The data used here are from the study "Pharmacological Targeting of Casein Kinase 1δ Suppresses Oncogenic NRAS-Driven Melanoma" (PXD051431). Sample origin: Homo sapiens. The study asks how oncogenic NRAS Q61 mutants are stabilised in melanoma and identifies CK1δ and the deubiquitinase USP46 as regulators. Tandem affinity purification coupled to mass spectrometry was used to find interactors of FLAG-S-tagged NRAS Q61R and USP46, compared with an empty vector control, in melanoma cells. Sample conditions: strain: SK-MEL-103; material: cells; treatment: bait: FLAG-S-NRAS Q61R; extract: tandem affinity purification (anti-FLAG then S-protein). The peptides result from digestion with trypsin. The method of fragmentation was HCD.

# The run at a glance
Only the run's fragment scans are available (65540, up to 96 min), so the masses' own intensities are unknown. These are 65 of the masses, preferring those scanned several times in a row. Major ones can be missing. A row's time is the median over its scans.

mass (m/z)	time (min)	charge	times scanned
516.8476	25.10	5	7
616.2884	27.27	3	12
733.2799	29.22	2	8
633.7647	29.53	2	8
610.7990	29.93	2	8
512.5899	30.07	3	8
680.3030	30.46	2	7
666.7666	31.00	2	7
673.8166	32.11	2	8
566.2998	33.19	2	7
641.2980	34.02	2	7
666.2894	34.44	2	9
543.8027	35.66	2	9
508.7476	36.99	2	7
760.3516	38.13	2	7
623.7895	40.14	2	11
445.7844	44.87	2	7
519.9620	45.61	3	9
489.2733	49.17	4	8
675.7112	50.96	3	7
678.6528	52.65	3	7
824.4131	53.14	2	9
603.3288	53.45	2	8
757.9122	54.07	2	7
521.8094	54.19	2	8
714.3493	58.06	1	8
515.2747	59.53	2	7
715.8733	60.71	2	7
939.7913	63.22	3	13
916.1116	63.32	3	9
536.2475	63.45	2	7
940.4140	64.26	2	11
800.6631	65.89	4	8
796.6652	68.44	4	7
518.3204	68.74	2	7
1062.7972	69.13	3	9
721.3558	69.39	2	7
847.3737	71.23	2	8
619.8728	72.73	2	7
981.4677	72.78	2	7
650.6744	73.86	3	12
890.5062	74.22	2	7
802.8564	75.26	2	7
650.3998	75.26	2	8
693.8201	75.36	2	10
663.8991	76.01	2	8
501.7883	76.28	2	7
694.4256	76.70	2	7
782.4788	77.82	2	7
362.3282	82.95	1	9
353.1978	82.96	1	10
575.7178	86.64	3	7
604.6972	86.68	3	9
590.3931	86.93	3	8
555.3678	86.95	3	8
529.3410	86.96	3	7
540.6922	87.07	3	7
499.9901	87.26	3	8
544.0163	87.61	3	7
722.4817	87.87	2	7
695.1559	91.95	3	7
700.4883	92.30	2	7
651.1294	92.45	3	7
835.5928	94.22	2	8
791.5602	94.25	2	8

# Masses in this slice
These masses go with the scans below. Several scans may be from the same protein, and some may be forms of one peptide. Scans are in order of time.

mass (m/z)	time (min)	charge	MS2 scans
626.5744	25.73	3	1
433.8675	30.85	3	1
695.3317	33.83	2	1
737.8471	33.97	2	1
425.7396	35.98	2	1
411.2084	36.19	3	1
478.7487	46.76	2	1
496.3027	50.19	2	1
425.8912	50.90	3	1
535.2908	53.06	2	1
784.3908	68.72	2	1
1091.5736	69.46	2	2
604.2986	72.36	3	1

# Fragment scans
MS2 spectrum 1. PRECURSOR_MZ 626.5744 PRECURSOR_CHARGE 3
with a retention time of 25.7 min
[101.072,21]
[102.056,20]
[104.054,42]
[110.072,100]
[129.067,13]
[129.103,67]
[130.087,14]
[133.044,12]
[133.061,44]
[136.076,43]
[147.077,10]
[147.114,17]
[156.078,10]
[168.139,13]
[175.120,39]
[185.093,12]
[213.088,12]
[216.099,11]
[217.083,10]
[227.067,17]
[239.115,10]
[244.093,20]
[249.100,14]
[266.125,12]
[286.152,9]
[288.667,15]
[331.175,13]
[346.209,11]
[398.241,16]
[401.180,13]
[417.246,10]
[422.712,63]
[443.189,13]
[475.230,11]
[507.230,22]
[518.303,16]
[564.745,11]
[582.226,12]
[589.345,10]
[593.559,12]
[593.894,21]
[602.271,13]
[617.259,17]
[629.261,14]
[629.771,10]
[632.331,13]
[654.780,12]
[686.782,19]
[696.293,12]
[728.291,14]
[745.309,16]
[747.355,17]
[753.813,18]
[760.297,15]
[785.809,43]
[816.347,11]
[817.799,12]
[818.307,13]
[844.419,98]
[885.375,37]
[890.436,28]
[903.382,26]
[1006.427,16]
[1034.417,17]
Identified fragments:
- immonium Q, 101.072
- immonium E, 102.056
- immonium M, 104.054
- immonium Y, 136.076
- y1, 175.120
- a2, 216.099
- b2-NH3, 227.067
- b2, 244.093
- y2-H2O, 286.152
- y7-CH4SO²⁺, 475.230
- y7²⁺, 507.230
- y8²⁺, 564.745
- y9²⁺, 629.261
- y10-CH4SO²⁺, 654.780
- y10²⁺, 686.782
- y11²⁺, 760.297
- y12-CH4SO²⁺, 785.809
- y12²⁺, 817.799
- y12²⁺ isotope, 818.307
Likeliest peptide: DQDM(+15.99)DEDYNREM(+15.99)ER
How sure: very high
Other possibilities: none
Source protein: YLP motif-containing protein 1 (YLPM1, P49750)

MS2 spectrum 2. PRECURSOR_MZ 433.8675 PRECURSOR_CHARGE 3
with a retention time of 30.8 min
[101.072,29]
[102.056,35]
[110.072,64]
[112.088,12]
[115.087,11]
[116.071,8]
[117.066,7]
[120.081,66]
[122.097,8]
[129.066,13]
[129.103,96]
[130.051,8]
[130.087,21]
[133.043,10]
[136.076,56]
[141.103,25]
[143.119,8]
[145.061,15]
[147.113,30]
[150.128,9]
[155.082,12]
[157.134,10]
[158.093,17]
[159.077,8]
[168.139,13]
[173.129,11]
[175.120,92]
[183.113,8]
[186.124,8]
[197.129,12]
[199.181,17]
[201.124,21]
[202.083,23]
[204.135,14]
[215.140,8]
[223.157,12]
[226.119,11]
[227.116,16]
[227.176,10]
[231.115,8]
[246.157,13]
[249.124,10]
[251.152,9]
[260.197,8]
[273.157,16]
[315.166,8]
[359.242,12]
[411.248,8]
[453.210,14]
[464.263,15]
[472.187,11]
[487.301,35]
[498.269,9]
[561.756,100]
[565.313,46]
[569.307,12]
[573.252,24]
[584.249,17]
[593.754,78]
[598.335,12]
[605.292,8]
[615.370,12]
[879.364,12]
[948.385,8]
Identified fragments:
- immonium R-NH3, 112.088
- immonium Y, 136.076
- y1-NH3, 158.093
- a2, 173.129
- y1, 175.120
- b2-H2O, 183.113
- b2, 201.124
- y3, 453.210
- y7²⁺, 472.187
- y9-CH4SO²⁺, 561.756
- y4, 584.249
- y9²⁺, 593.754
- y7-CH4SO, 879.364
Likeliest peptide: ISRPM(+15.99)DMYDR
How sure: high
Other possibilities: ISRPMDM(+15.99)YDR (very low)
Source protein: YLP motif-containing protein 1 (YLPM1, P49750)

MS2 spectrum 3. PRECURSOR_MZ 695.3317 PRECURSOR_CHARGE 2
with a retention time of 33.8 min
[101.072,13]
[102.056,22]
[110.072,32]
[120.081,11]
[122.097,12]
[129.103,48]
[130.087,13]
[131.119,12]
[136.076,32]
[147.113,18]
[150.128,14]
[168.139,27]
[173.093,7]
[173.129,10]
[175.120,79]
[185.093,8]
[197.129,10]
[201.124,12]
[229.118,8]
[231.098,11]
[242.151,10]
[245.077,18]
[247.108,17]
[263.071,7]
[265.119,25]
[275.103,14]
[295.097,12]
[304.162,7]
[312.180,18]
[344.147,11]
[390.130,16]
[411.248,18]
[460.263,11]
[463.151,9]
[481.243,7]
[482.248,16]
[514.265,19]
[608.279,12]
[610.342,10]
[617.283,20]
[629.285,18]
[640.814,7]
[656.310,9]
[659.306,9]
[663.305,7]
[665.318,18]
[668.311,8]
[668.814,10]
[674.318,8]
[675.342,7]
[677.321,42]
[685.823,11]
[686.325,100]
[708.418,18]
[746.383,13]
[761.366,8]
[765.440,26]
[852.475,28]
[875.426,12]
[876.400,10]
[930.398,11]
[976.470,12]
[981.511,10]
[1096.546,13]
Identified fragments:
- a1, 102.056
- y1, 175.120
- y2, 304.162
- LDD internal, 344.147
- y3, 460.263
- b4, 514.265
- b9²⁺, 608.279
- b5, 629.285
- p-H2O²⁺, 686.325
- y5, 761.366
- y6, 876.400
- b7, 930.398
Likeliest peptide: ERLDDWDRER
How sure: high
Other possibilities: none
Source protein: YLP motif-containing protein 1 (YLPM1, P49750)

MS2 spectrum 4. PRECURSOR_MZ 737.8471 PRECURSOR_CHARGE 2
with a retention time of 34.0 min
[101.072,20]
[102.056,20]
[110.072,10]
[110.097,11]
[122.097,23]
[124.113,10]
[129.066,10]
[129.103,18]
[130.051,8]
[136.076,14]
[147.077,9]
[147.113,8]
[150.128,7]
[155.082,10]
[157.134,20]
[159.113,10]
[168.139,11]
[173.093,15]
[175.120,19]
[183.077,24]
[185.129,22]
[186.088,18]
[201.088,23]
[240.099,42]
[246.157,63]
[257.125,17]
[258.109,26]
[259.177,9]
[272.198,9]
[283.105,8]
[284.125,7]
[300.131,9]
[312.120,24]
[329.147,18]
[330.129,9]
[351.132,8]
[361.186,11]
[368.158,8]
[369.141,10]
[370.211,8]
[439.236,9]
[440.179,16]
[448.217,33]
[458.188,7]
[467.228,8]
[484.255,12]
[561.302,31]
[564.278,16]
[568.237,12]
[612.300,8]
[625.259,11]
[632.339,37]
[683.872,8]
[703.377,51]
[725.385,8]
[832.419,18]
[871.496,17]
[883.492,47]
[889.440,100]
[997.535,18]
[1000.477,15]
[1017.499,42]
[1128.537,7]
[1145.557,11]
Identified fragments:
- immonium Q, 101.072
- a1, 102.056
- AL-CO internal, 157.134
- a2, 173.093
- y1, 175.120
- b2-H2O, 183.077
- AL internal, 185.129
- QG internal, 186.088
- b2, 201.088
- EQ-H2O internal, 240.099
- y2, 246.157
- QQ internal, 257.125
- EQ internal, 258.109
- b3-H2O, 312.120
- AEQ internal, 329.147
- b3, 330.129
- y3, 361.186
- b4-H2O, 440.179
- y4, 448.217
- b4, 458.188
- y5, 561.302
- y11-H2O²⁺, 564.278
- b5-H2O, 568.237
- b6-H2O, 625.259
- y6, 632.339
- y7, 703.377
- y8, 832.419
- y9, 889.440
- y10-NH3, 1000.477
- y10, 1017.499
- y11-NH3, 1128.537
- y11, 1145.557
Likeliest peptide: EAEQQGEAALSDAR
How sure: very high
Other possibilities: none
Source protein: Keratin, type II cuticular Hb5 (KRT85, P78386) (or a close relative), a common contaminant

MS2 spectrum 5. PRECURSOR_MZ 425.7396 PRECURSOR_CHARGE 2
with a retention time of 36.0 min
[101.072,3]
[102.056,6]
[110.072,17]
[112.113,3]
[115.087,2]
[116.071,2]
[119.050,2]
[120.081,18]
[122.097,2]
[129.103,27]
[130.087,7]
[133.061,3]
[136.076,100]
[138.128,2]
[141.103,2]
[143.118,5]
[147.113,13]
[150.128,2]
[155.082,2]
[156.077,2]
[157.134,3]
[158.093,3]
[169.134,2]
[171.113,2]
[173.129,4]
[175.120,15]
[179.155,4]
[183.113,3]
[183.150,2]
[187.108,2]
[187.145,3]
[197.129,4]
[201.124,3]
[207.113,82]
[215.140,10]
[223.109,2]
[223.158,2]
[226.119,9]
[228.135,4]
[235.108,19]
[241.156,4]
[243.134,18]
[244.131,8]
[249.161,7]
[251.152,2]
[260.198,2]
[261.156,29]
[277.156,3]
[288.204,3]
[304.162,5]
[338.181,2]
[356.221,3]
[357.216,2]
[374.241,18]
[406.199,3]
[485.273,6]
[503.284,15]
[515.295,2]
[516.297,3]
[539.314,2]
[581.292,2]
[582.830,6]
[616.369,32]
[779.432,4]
Identified fragments:
- immonium E, 102.056
- y1-H2O, 129.103
- y1-NH3, 130.087
- immonium Y, 136.076
- y1, 147.113
- a2, 207.113
- LE-CO internal, 215.140
- IN internal, 228.135
- b2, 235.108
- LE internal, 243.134
- y2-NH3, 244.131
- YL-CO internal, 249.161
- y2, 261.156
- YL internal, 277.156
- LEI internal, 356.221
- y3-NH3, 357.216
- y3, 374.241
- YLE internal, 406.199
- y4-H2O, 485.273
- y4, 503.284
- y5, 616.369
- y6, 779.432
Likeliest peptide: AYLEINK
How sure: very high
Other possibilities: none
Source protein: Unconventional myosin-Ib (MYO1B, O43795)

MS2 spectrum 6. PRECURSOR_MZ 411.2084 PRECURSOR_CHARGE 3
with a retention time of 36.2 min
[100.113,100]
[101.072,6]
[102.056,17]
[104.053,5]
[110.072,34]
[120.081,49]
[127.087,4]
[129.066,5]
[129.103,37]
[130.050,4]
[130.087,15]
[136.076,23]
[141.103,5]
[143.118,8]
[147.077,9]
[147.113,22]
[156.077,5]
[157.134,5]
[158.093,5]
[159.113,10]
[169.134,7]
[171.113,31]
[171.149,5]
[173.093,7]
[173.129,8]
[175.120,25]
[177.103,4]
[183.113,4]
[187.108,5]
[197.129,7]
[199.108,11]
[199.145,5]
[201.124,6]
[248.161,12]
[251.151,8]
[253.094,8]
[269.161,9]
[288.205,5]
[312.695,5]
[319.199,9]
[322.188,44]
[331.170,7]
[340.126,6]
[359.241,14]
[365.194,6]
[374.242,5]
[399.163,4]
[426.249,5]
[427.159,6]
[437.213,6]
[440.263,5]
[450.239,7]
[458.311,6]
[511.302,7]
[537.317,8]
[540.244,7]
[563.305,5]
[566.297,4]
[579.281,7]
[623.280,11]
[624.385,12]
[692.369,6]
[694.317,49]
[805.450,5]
Identified fragments:
- immonium E, 102.056
- immonium M, 104.053
- immonium H, 110.072
- y1-H2O, 129.103
- y1-NH3, 130.087
- a2, 147.077
- y1, 147.113
- y2, 248.161
- y3, 319.199
- a4, 399.163
- b4, 427.159
- y4, 450.239
- b5, 540.244
- y5, 579.281
- y6, 692.369
- y7, 805.450
Likeliest peptide: SSDHLIEMATK
How sure: very high
Other possibilities: none
Source protein: Unconventional myosin-Ib (MYO1B, O43795)

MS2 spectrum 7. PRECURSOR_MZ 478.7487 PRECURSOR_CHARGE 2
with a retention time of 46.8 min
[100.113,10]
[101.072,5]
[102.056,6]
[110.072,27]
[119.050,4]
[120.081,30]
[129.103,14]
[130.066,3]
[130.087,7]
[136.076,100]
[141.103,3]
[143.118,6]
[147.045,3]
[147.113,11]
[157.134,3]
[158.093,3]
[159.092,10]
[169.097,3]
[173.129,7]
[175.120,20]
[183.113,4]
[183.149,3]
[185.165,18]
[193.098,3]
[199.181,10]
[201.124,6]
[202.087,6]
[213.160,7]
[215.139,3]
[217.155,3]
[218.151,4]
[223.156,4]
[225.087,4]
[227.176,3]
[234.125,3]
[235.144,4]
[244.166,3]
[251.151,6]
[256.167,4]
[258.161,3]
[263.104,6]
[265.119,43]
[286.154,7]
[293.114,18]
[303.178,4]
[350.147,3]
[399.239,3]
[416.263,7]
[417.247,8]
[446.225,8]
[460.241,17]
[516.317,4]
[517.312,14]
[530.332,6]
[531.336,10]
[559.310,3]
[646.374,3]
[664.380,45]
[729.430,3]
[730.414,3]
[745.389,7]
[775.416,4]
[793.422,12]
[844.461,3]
Identified fragments:
- immonium Q, 101.072
- immonium E, 102.056
- immonium F, 120.081
- immonium Y, 136.076
- y1-NH3, 158.093
- y1, 175.120
- TL internal, 215.139
- a2, 265.119
- y2-NH3, 286.154
- b2, 293.114
- y2, 303.178
- y3-NH3, 399.239
- y3, 416.263
- y4, 517.312
- y5-H2O, 646.374
- y5, 664.380
- y6-H2O, 775.416
- y6, 793.422
Likeliest peptide: YEFTLQR
How sure: very high
Other possibilities: none
Source protein: Unconventional myosin-Ib (MYO1B, O43795)

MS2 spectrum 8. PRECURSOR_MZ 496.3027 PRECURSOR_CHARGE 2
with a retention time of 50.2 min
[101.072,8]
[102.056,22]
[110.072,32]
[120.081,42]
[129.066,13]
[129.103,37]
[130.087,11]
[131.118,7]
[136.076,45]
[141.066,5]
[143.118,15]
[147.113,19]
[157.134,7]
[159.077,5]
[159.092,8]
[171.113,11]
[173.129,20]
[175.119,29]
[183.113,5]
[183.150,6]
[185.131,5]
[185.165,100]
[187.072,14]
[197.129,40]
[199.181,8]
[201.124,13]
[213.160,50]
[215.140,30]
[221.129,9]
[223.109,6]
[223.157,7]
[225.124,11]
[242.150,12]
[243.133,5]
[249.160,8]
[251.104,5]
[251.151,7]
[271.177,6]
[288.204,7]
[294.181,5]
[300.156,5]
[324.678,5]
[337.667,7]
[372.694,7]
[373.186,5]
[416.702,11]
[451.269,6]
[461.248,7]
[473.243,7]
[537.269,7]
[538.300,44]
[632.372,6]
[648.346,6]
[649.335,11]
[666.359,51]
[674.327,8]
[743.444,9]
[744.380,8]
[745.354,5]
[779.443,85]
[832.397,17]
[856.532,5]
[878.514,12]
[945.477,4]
Identified fragments:
- immonium Q, 101.072
- immonium Y, 136.076
- y1, 175.119
- a2, 185.165
- b2, 213.160
- SY-CO internal, 223.109
- IQ internal, 242.150
- SY internal, 251.104
- y2-NH3, 271.177
- y2, 288.204
- y5-H2O²⁺, 324.678
- y3, 451.269
- y4, 538.300
- y5-H2O, 648.346
- y5-NH3, 649.335
- y5, 666.359
- y6, 779.443
- y7, 878.514
Likeliest peptide: LVIQSYIR
How sure: high
Other possibilities: IVLQSYLR (very low)
Source protein: Unconventional myosin-Ib (MYO1B, O43795) (or a close relative)

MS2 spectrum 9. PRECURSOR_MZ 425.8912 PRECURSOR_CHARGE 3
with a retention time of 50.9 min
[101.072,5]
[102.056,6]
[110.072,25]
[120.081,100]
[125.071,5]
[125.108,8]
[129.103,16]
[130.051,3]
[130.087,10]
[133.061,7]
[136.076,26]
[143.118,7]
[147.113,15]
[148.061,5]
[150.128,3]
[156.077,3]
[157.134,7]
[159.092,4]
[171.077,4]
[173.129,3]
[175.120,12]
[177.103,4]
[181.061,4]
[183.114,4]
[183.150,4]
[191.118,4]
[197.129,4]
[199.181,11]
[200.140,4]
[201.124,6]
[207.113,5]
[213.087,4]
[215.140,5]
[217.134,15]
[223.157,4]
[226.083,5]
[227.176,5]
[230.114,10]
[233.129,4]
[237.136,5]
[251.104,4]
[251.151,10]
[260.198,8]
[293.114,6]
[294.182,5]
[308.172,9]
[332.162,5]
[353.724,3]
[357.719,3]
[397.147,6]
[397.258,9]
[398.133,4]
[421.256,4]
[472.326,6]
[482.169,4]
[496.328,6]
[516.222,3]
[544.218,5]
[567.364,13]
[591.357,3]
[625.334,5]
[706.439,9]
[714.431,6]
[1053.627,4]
Identified fragments:
- a1, 101.072
- immonium H, 110.072
- immonium F, 120.081
- y1-H2O, 129.103
- y1-NH3, 130.087
- y1, 147.113
- HL-CO internal, 223.157
- b2-NH3, 226.083
- VH internal, 237.136
- HL internal, 251.151
- y2, 260.198
- AVH internal, 308.172
- y6²⁺, 357.719
- b4-H2O, 397.147
- y3, 397.258
- b4-NH3, 398.133
- AVHL internal, 421.256
- y4, 496.328
- b5-H2O, 544.218
- y5, 567.364
- y6, 714.431
Likeliest peptide: QNDGFFAVHLK
How sure: very high
Other possibilities: none
Source protein: Unconventional myosin-Ib (MYO1B, O43795)

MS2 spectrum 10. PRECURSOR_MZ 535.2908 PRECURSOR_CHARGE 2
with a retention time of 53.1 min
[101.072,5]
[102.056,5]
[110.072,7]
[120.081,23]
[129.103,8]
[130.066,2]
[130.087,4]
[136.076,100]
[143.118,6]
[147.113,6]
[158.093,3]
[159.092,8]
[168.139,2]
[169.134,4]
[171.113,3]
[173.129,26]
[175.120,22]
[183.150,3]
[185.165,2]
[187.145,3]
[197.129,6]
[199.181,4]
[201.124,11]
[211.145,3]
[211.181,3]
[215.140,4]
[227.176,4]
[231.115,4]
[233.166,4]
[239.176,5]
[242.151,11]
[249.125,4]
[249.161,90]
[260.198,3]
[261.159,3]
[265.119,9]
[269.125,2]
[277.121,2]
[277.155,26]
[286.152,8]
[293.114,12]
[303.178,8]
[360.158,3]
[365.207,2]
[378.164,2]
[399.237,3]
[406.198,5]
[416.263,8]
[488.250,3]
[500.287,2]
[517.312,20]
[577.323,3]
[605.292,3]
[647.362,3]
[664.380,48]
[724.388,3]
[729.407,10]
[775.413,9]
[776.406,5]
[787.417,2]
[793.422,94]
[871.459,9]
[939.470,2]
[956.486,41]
Compared with scan 7, the neutral mass is about 113.08 Da heavier. Recurring here: scan 7's y1, y2, y3, y4, y5 and y6. Shifted by that mass: that scan's b2 to 406.198 (b3 here).
Identified fragments:
- immonium Q, 101.072
- immonium E, 102.056
- immonium F, 120.081
- immonium Y, 136.076
- y1-NH3, 158.093
- y1, 175.120
- TL-CO internal, 187.145
- TL-H2O internal, 197.129
- TL internal, 215.140
- FT-H2O internal, 231.115
- LQ internal, 242.151
- FT internal, 249.125
- a2, 249.161
- YE-CO internal, 265.119
- EF internal, 277.121
- b2, 277.155
- y2-NH3, 286.152
- YE internal, 293.114
- y2, 303.178
- EFT-H2O internal, 360.158
- EFT internal, 378.164
- y3-NH3, 399.237
- b3, 406.198
- y3, 416.263
- y4-NH3, 500.287
- y4, 517.312
- y5, 664.380
- y6-H2O, 775.413
- y6, 793.422
- y7, 956.486
Likeliest peptide: IYEFTLQR
How sure: very high
Other possibilities: none
Source protein: Unconventional myosin-Ib (MYO1B, O43795)

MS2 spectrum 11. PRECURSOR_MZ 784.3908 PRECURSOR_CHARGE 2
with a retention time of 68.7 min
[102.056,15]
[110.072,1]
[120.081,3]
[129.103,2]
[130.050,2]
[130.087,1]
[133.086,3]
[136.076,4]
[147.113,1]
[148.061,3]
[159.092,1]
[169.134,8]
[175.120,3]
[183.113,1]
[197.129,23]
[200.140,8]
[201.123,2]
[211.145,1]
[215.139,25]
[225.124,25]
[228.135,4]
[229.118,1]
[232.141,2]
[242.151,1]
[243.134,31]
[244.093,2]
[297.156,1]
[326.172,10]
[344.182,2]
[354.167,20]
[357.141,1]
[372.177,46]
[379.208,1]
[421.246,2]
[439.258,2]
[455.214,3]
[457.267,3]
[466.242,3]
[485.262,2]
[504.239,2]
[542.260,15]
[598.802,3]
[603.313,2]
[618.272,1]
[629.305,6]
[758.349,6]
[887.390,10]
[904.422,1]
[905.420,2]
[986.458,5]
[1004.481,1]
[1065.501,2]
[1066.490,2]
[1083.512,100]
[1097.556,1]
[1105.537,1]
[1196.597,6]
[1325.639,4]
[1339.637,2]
Identified fragments:
- a1, 102.056
- immonium F, 120.081
- immonium Y, 136.076
- PV-CO internal, 169.134
- y1, 175.120
- PV internal, 197.129
- VE-CO internal, 201.123
- IP internal, 211.145
- a2, 215.139
- b2-H2O, 225.124
- VE internal, 229.118
- y2, 232.141
- b2, 243.134
- PVE internal, 326.172
- a3, 344.182
- b3-H2O, 354.167
- b3, 372.177
- y3, 379.208
- EIPV internal, 439.258
- PVEE internal, 455.214
- a4, 457.267
- y4, 466.242
- b4, 485.262
- y9²⁺, 542.260
- y10²⁺, 598.802
- y5, 629.305
- y6, 758.349
- y7, 887.390
- y8, 986.458
- y9-H2O, 1065.501
- y9-NH3, 1066.490
- y9, 1083.512
- y10, 1196.597
- y11, 1325.639
Likeliest peptide: ELEIPVEEYSFGR
How sure: very high
Other possibilities: none
Source protein: Unconventional myosin-Ib (MYO1B, O43795)

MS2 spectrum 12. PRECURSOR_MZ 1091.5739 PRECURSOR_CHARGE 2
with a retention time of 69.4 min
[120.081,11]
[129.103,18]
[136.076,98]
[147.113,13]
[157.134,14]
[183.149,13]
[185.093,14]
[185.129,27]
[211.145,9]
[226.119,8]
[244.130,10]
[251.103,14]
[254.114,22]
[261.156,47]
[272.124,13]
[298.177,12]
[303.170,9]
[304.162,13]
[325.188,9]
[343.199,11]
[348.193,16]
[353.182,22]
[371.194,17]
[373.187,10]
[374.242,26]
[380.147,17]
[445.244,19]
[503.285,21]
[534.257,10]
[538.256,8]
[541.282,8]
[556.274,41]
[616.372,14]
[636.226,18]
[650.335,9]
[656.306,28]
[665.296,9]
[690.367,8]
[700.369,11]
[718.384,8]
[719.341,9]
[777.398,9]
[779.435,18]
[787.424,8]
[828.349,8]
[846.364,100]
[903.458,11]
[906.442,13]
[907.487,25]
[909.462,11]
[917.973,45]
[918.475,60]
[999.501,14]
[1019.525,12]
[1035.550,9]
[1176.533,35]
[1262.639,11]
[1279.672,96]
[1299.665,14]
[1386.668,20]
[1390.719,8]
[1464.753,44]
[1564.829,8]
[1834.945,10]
Against scan 5, the neutral mass is about 1331.67 Da heavier. Shared peaks include scan 5's y1, y2, y3, y4, y5 and y6.
Identified fragments:
- immonium F, 120.081
- y1-H2O, 129.103
- immonium Y, 136.076
- y1, 147.113
- a2, 157.134
- PS internal, 185.093
- b2, 185.129
- QP internal, 226.119
- y2-NH3, 244.130
- PSS-H2O internal, 254.114
- y2, 261.156
- PSS internal, 272.124
- b3, 348.193
- PSSV internal, 371.194
- QPF internal, 373.187
- y3, 374.242
- b4, 445.244
- y4, 503.285
- PSSVGQ internal, 556.274
- y5, 616.372
- b7-H2O, 700.369
- b7, 718.384
- y6, 779.435
- b9, 903.458
- y8, 907.487
- y17-NH3²⁺, 909.462
- y17²⁺, 917.973
- y17²⁺ isotope, 918.475
- y18²⁺, 999.501
- y9, 1035.550
- y11-NH3, 1262.639
- y11, 1279.672
- b14-NH3, 1386.668
- y12-NH3, 1390.719
- y13, 1464.753
- y17, 1834.945
Likeliest peptide: ALYPSSVGQPFQGAYLEINK
How sure: very high
Other possibilities: none
Source protein: Unconventional myosin-Ib (MYO1B, O43795)

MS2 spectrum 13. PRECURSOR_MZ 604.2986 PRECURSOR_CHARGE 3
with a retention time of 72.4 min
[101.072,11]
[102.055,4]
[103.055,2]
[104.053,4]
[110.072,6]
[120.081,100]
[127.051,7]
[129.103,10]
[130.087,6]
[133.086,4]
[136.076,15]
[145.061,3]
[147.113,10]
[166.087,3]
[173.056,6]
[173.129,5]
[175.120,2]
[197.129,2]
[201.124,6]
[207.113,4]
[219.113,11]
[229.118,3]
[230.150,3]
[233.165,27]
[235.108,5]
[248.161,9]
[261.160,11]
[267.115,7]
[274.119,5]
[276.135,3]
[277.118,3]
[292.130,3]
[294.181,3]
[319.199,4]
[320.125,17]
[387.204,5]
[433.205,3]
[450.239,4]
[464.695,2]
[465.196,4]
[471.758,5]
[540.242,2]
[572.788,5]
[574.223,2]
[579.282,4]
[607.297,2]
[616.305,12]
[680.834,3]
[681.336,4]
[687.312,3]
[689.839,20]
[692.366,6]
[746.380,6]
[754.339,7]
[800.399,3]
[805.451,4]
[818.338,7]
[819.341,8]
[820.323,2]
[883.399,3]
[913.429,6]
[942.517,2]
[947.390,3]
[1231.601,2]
Compared with scan 6, the neutral mass is about 579.27 Da heavier. The peaks in common include that scan's y1, y2, y3, y4, y5, y6 and y7.
Identified fragments:
- immonium E, 102.055
- immonium M, 104.053
- immonium H, 110.072
- immonium F, 120.081
- y1-H2O, 129.103
- y1-NH3, 130.087
- a2, 145.061
- y1, 147.113
- b2, 173.056
- FS-CO internal, 207.113
- y2-H2O, 230.150
- FL-CO internal, 233.165
- FS internal, 235.108
- y2, 248.161
- FL internal, 261.160
- a3, 292.130
- y3, 319.199
- b3, 320.125
- b4, 433.205
- y4, 450.239
- y8²⁺, 471.758
- y10²⁺, 572.788
- y5, 579.282
- y11-H2O²⁺, 607.297
- y11²⁺, 616.305
- y12-H2O²⁺, 680.834
- y12-H2O²⁺ isotope, 681.336
- y12²⁺, 689.839
- y6, 692.366
- y13²⁺, 746.380
- b7, 754.339
- y7, 805.451
- y8, 942.517
- y11, 1231.601
Likeliest peptide: GDFLFSSDHLIEMATK
How sure: very high
Other possibilities: none
Source protein: Unconventional myosin-Ib (MYO1B, O43795)

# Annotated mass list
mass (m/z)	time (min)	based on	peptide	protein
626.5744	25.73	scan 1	DQDM(+15.99)DEDYNREM(+15.99)ER	YLPM1
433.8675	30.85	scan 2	ISRPM(+15.99)DMYDR (site uncertain)	YLPM1
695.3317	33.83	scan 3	ERLDDWDRER	YLPM1
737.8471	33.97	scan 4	EAEQQGEAALSDAR	KRT85 (or a close relative), a contaminant
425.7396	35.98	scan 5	AYLEINK	MYO1B
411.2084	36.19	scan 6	SSDHLIEMATK	MYO1B
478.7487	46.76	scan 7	YEFTLQR	MYO1B
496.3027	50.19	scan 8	LVIQSYIR	MYO1B (or a close relative)
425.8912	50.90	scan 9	QNDGFFAVHLK	MYO1B
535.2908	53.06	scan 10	IYEFTLQR	MYO1B
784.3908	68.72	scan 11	ELEIPVEEYSFGR	MYO1B
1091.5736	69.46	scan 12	ALYPSSVGQPFQGAYLEINK	MYO1B
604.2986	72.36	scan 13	GDFLFSSDHLIEMATK	MYO1B

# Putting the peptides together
- Scans 1, 2 and 3: 3 peptides of YLP motif-containing protein 1 (YLPM1, P49750). These scans cover residues 1216-1225, 1271-1284 and 1293-1302 of its 2146 residues.
- Scans 5, 6, 7, 8, 9, 10, 11, 12 and 13: 9 peptides of Unconventional myosin-Ib (MYO1B, O43795). These scans cover residues 670-682, 755-762, 869-876, 953-972, 1042-1052 and 1061-1076 of its 1136 residues. 1 of the peptides could also come from a close relative.